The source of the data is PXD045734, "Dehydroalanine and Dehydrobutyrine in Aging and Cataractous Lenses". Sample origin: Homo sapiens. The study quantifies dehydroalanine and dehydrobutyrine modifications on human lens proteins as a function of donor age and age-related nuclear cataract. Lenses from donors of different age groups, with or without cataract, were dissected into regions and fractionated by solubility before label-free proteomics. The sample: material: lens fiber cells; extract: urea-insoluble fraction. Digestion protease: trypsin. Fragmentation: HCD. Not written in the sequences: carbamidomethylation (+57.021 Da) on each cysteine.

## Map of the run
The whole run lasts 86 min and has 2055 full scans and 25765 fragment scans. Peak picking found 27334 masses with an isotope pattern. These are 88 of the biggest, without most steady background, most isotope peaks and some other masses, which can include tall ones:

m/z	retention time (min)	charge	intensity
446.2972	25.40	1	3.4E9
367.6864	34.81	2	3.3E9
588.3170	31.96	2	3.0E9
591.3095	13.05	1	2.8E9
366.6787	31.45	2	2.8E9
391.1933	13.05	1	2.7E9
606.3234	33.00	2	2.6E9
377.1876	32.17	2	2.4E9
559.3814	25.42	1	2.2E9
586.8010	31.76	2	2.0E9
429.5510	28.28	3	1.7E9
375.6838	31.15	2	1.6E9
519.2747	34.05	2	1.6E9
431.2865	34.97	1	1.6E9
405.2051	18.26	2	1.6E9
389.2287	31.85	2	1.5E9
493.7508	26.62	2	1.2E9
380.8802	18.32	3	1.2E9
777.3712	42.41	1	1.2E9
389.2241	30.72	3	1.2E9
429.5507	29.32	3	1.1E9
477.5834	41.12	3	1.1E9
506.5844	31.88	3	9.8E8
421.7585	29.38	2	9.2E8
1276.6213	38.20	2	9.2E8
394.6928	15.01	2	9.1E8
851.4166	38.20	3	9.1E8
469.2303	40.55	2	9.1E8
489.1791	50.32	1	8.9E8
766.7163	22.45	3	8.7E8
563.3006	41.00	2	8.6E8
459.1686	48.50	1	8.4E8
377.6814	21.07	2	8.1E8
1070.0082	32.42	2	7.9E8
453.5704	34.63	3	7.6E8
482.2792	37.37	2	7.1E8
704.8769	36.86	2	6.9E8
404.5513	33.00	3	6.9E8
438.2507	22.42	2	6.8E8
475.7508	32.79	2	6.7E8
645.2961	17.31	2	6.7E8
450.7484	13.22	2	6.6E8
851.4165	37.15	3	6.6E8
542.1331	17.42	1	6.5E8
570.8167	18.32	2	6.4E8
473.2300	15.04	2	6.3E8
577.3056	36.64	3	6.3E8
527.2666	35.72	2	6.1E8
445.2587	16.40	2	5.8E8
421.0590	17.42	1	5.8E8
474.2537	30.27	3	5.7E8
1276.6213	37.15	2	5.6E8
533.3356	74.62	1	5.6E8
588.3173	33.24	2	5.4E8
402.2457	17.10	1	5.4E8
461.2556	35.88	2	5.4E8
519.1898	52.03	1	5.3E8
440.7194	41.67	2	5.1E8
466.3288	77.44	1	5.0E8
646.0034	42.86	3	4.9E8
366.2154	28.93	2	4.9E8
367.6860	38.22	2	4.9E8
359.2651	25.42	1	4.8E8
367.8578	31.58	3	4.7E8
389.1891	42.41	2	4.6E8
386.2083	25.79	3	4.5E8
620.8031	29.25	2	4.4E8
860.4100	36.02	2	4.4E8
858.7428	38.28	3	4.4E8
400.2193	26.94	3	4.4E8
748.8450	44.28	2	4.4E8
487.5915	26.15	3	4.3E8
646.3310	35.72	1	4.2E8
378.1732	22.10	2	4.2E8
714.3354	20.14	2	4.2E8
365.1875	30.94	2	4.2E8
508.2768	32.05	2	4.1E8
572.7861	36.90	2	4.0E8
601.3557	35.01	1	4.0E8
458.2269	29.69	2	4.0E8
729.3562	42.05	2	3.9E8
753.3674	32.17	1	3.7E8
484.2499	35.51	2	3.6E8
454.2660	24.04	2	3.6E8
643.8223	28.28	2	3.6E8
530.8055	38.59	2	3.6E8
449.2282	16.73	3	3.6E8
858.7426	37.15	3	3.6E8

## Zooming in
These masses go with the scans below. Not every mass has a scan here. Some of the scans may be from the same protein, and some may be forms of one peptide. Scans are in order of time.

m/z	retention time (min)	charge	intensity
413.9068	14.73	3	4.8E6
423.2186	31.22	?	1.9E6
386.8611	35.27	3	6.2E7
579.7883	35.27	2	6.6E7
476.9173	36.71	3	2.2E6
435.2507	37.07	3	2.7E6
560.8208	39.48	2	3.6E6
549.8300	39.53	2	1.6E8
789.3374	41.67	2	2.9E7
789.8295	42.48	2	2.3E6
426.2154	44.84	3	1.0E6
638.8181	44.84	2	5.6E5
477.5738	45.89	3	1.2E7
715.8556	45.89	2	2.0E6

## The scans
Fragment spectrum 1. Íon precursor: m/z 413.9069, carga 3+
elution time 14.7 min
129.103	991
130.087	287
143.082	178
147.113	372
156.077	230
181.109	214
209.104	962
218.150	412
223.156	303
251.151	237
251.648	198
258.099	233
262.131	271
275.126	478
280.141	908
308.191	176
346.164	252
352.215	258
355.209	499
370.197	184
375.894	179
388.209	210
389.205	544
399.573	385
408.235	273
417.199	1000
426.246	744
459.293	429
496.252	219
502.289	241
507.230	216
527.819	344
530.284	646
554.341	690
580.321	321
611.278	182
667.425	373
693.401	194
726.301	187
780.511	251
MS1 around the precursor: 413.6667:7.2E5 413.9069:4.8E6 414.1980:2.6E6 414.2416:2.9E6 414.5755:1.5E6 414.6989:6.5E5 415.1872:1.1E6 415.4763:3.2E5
Candidates:
#1 AAHHIIK[+43.0058]AHAK - 35%
#2 [+43.0058]-AAHHIIKAHAK - 5%
#3 another sequence or form - 60%
Source protein: Lactase-like protein (LCTL, Q6UWM7), if the peptide is right
Labelled peaks, assuming the first:
417.199	b4
129.103	y1-H2O
209.104	b4(2+)
280.141	b3
426.246	y4
530.284	b5
389.205	a4
355.209	y3
275.126	int(HH)
218.150	y2
147.113	y1
580.321	y5-NH3
223.156	int(HI-CO)
130.087	y1-NH3
408.235	parent-NH3(3+)
262.131	b3-H2O
346.164	int(AHH)
502.289	a5
251.151	int(HI)
388.209	int(HHI)
693.401	y6-NH3
143.082	b2

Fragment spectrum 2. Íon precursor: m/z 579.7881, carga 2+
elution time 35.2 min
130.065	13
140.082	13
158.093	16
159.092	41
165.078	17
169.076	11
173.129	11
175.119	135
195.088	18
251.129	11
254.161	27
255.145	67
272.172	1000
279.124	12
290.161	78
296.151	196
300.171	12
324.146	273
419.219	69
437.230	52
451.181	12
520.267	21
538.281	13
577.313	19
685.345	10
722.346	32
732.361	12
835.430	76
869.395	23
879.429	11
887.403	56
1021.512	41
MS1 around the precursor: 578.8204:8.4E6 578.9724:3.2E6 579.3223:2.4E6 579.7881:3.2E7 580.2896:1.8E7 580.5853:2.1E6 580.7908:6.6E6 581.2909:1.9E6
Candidates:
#1 HWITFSDPR - 99%
Source protein: Lactase-like protein (LCTL, Q6UWM7)
Labelled peaks:
272.172	y2
324.146	b2
296.151	a2
175.119	y1
835.430	y7
419.219	b3-H2O
255.145	y2-NH3
887.403	b7
437.230	b3
159.092	immonium W
1021.512	y8
722.346	y6
254.161	y2-H2O
869.395	b7-H2O
520.267	b4-H2O
158.093	y1-NH3
538.281	b4
451.181	int(TFSD)
300.171	int(WI)
685.345	b5

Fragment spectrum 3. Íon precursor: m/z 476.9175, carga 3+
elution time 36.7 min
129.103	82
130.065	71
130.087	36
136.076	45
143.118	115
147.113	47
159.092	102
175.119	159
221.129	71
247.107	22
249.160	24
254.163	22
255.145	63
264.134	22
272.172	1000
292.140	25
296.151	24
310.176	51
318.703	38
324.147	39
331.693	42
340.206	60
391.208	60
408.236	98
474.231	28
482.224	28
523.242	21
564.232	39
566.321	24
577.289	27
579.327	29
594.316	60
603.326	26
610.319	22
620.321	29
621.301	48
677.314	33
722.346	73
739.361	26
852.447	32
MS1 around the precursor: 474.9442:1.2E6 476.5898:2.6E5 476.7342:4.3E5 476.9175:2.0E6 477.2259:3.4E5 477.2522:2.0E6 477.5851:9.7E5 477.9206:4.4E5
Against scan 2, the neutral mass is about 270.17 Da heavier. The peaks in common include that scan's y1, y2 and y6. Moved by the same mass: scan 2's b2 to 594.316 (b4 here).
Candidates:
#1 [+43.0058]-VKHWITFSDPR - 65%
#2 VK[+43.0058]HWITFSDPR - 25%
#3 another sequence or form - 10%
Source protein: Lactase-like protein (LCTL, Q6UWM7)
Labelled peaks, assuming the first:
272.172	y2
175.119	y1
159.092	immonium W
408.236	b3
722.346	y6
255.145	y2-NH3
391.208	b3-NH3
594.316	b4
621.301	y5
324.147	int(HW)
474.231	y4
577.289	b4-NH3
566.321	a4
296.151	int(HW-CO)
254.163	y2-H2O

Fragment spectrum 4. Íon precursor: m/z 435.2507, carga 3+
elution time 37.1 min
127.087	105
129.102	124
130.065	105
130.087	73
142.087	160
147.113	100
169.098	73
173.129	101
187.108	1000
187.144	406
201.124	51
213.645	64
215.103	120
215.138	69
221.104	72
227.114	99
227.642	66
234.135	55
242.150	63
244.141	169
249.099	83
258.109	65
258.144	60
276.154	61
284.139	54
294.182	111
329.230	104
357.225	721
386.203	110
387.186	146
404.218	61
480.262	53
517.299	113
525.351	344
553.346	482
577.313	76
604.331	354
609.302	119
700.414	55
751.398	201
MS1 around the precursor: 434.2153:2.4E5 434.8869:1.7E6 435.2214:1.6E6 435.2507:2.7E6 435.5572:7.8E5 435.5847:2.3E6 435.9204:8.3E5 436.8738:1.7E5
Candidates:
#1 SRLPVFSLQEK - 99%
Source protein: Lactase-like protein (LCTL, Q6UWM7)
Labelled peaks:
357.225	b3
553.346	b5
604.331	y5
525.351	a5
751.398	y6
244.141	b2
387.186	y3-NH3
129.102	y1-H2O
517.299	y4
386.203	y3-H2O
329.230	a3
173.129	int(SL-CO)
147.113	y1
227.114	b2-NH3
130.087	y1-NH3
227.642	b4(2+)
258.109	int(QE)
242.150	int(LQ)
276.154	y2
404.218	y3
258.144	y2-H2O
700.414	b6
201.124	int(SL)

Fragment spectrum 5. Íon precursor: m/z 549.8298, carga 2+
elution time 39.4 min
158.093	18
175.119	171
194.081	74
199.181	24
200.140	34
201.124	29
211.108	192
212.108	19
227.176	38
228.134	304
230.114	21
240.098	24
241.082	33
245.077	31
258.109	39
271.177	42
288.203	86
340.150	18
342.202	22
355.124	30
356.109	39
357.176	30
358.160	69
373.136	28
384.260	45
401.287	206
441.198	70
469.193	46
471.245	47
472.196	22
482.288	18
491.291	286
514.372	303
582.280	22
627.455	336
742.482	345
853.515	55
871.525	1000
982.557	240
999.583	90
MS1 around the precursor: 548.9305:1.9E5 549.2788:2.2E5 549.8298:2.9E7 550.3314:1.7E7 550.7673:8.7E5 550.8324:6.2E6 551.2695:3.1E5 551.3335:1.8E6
Candidates:
#1 VQEDIILLR - 99%
Source protein: Lactase-like protein (LCTL, Q6UWM7)
Labelled peaks:
871.525	y7
742.482	y6
627.455	y5
228.134	b2
514.372	y4
491.291	y8-H2O(2+)
982.557	y8-NH3
401.287	y3
211.108	b2-NH3
175.119	y1
999.583	y8
288.203	y2
358.160	int(EDI)
853.515	y7-H2O
471.245	int(EDII)
384.260	y3-NH3
271.177	y2-NH3
258.109	int(QE)
227.176	int(II)
200.140	a2
245.077	int(ED)
355.124	int(QED-H2O)
357.176	b3
373.136	int(QED)
199.181	int(II-CO)
240.098	int(QE-H2O)
342.202	int(DII)
230.114	int(QE-CO)
158.093	y1-NH3
340.150	b3-NH3

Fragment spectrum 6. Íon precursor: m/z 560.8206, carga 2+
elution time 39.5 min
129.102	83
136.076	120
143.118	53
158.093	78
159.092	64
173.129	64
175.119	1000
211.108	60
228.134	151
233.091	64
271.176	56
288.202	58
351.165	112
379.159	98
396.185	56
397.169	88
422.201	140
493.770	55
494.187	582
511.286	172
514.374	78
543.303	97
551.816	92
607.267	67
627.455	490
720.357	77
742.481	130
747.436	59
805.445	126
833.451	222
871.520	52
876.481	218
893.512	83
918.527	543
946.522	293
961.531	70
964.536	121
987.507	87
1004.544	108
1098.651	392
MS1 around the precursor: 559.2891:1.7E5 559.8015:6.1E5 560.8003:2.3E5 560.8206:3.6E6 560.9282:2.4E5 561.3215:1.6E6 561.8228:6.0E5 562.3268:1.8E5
Compared with scan 5, the neutral mass is about 21.98 Da heavier. The peaks in common include that scan's b2, y1, y2, y4, y5 and y6. Shifted by that mass: that scan's b3 to 379.159, y7 to 893.512.
Candidates:
#1 VQEDIILLR with a sodium ion in place of a proton (+21.982 Da); the site is not settled - 90%
Source protein: Lactase-like protein (LCTL, Q6UWM7)
Labelled peaks:
175.119	y1
494.187	b4
918.527	a8
627.455	y5
946.522	b8
876.481	y7-NH3
511.286	y8(2+)
228.134	b2
742.481	y6
351.165	a3
1004.544	y8-NH3
379.159	b3
551.816	parent-H2O(2+)
893.512	y7
514.374	y4
158.093	y1-NH3
720.357	b6
607.267	b5
211.108	b2-NH3
288.202	y2
271.176	y2-NH3

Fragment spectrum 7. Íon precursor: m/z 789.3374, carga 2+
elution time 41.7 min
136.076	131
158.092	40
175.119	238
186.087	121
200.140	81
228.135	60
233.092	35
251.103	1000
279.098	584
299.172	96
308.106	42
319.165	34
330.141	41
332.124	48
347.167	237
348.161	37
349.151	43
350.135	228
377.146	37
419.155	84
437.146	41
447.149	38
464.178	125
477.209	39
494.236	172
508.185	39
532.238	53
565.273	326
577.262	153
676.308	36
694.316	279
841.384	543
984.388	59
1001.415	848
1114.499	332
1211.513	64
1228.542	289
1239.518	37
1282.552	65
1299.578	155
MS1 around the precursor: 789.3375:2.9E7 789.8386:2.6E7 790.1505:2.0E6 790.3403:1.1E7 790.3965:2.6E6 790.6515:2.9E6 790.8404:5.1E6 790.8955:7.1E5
Candidates:
#1 DYANLCFEAFGDR - 99%
Source protein: Lactase-like protein (LCTL, Q6UWM7)
Labelled peaks:
251.103	a2
1001.415	y8
279.098	b2
841.384	y7
1114.499	y9
565.273	y5
1228.542	y10
694.316	y6
175.119	y1
347.167	y3
350.135	b3
494.236	y4
1299.578	y11
577.262	b5
136.076	immonium Y
464.178	b4
186.087	int(AN)
299.172	int(ANL)
200.140	int(NL-CO)
1282.552	y11-NH3
1211.513	y10-NH3
228.135	int(NL)
984.388	y8-NH3
332.124	b3-H2O
349.151	int(YAN)
308.106	int(CF)
437.146	int(CFE)
330.141	y3-NH3
158.092	y1-NH3
477.209	y4-NH3
508.185	int(CFEA)
447.149	b4-NH3
676.308	y6-H2O

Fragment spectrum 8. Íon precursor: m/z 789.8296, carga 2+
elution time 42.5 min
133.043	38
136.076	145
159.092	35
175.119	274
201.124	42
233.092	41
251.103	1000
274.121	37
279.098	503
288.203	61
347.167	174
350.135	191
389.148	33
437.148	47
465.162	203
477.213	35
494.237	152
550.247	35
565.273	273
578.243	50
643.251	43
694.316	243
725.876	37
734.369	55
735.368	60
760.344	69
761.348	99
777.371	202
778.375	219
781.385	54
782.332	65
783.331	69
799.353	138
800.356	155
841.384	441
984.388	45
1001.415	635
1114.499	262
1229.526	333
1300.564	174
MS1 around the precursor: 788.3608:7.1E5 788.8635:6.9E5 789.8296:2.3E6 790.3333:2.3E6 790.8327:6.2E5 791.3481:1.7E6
Relative to scan 7, this peptide measures about 0.98 Da heavier. Shared peaks include that scan's y1, y3, y4, y5, y6, y7, y8 and y9. Shifted by that mass: that scan's b4 to 465.162, b5 to 578.243, y10 to 1229.526, y11 to 1300.564.
Candidates:
#1 DYAN[+0.9840]LCFEAFGDR - 99%
Source protein: Lactase-like protein (LCTL, Q6UWM7)
Labelled peaks:
251.103	a2
1001.415	y8
279.098	b2
841.384	y7
1229.526	y10
175.119	y1
565.273	y5
1114.499	y9
694.316	y6
465.162	b4
350.135	b3
1300.564	y11
347.167	y3
494.237	y4
136.076	immonium Y
578.243	b5
437.148	int(CFE)
984.388	y8-NH3
133.043	immonium C(cam)
274.121	int(LC)
477.213	y4-NH3
550.247	a5
389.148	int(N[+0.9840]LC)

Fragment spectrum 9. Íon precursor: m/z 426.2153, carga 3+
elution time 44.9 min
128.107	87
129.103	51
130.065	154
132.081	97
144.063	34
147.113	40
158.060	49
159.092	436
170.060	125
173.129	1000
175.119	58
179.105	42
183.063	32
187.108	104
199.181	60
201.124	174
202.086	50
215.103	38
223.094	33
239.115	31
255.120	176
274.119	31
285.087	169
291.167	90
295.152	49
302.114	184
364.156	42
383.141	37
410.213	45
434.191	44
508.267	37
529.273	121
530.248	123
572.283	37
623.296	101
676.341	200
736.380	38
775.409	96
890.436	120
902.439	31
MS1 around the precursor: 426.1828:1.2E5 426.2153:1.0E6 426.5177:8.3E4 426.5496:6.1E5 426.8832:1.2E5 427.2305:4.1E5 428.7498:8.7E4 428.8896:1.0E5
Candidates:
#1 SIWDVFTHSGK - 99%
Source protein: Lactase-like protein (LCTL, Q6UWM7)
Labelled peaks:
173.129	a2
159.092	immonium W
676.341	y6
302.114	int(WD)
201.124	b2
530.248	y9-NH3(2+)
529.273	y5
890.436	y8
187.108	y2-NH3
775.409	y7
291.167	y3
129.103	y1-H2O
410.213	y4-H2O
147.113	y1
215.103	int(DV)
239.115	int(TH)
274.119	int(WD-CO)

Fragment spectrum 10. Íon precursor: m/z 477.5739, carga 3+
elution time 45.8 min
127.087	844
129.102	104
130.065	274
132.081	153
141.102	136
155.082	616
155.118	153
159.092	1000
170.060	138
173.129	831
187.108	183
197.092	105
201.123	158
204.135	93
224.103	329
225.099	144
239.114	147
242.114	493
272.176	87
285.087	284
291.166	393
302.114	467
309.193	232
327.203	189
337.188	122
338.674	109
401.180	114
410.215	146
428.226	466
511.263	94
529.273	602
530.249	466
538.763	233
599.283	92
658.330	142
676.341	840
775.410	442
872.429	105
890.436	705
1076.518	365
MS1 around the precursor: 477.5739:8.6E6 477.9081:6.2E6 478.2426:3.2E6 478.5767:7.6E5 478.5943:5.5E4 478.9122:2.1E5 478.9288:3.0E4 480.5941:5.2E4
Against scan 9, the neutral mass is about 154.08 Da heavier. The peaks in common include that scan's y3, y5, y6, y7 and y8.
Candidates:
#1 GPSIWDVFTHSGK - 99%
Source protein: Lactase-like protein (LCTL, Q6UWM7)
Labelled peaks:
159.092	immonium W
127.087	a2
676.341	y6
173.129	int(SI-CO)
890.436	y8
155.082	b2
529.273	y5
242.114	b3
302.114	int(WD)
428.226	y4
530.249	y9-NH3(2+)
775.410	y7
291.166	y3
1076.518	y9
224.103	b3-H2O
538.763	y9(2+)
187.108	y2-NH3
201.123	int(SI)
239.114	int(TH)
410.215	y4-H2O
225.099	int(HS)
658.330	y6-H2O
337.188	b4-H2O
401.180	int(WDV)
338.674	y6(2+)
872.429	y8-H2O
129.102	y1-H2O
511.263	y5-H2O
204.135	y2
599.283	int(PSIWD)

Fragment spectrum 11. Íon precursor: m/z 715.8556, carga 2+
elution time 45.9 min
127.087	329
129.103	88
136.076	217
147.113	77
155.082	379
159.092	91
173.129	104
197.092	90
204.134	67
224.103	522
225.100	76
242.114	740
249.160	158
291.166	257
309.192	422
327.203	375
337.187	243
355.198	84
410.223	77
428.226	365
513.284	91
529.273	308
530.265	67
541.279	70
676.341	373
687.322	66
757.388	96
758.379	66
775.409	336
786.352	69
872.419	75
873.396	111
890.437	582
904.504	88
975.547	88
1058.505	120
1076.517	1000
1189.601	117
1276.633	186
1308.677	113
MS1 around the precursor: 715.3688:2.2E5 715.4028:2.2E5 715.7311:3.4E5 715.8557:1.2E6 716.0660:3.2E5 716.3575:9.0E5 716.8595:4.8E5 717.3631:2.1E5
The same neutral mass as scan 10, at another charge and at about the same time. Recurring here: that scan's y2, y3, y4, y5, y6, y7, y8 and y9.
Candidates:
#1 GPSIWDVFTHSGK - 99%
Source protein: Lactase-like protein (LCTL, Q6UWM7)
Labelled peaks:
1076.517	y9
242.114	b3
890.437	y8
224.103	b3-H2O
155.082	b2
327.203	a4
676.341	y6
428.226	y4
775.409	y7
127.087	a2
529.273	y5
291.166	y3
337.187	b4-H2O
1276.633	y11
1058.505	y9-H2O
1189.601	y10
513.284	a5
159.092	immonium W
129.103	y1-H2O
355.198	b4
147.113	y1
225.100	int(HS)
872.419	y8-H2O
541.279	b5
204.134	y2
758.379	y7-NH3

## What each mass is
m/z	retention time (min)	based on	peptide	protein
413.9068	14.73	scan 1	AAHHIIK[+43.0058]AHAK (only a guess)	LCTL, if the peptide is right
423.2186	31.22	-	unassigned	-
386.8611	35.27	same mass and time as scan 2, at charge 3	HWITFSDPR	LCTL
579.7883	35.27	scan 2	HWITFSDPR	LCTL
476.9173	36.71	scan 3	[+43.0058]-VKHWITFSDPR (site uncertain)	LCTL
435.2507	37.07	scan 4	SRLPVFSLQEK	LCTL
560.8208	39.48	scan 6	VQEDIILLR + a sodium ion in place of a proton (+21.982 Da) (site open)	LCTL
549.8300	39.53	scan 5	VQEDIILLR	LCTL
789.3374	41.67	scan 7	DYANLCFEAFGDR	LCTL
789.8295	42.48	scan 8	DYAN[+0.9840]LCFEAFGDR	LCTL
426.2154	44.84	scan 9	SIWDVFTHSGK	LCTL
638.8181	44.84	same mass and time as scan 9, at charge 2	SIWDVFTHSGK	LCTL
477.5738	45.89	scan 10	GPSIWDVFTHSGK	LCTL
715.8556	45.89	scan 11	GPSIWDVFTHSGK	LCTL

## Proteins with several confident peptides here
- Scans 2, 3, 4, 5, 6, 7, 8, 9, 10 and 11: 7 peptides of Lactase-like protein (LCTL, Q6UWM7). These scans cover residues 62-74, 93-101, 180-203 and 319-329 of its 567 residues. Scan 1 may belong here too.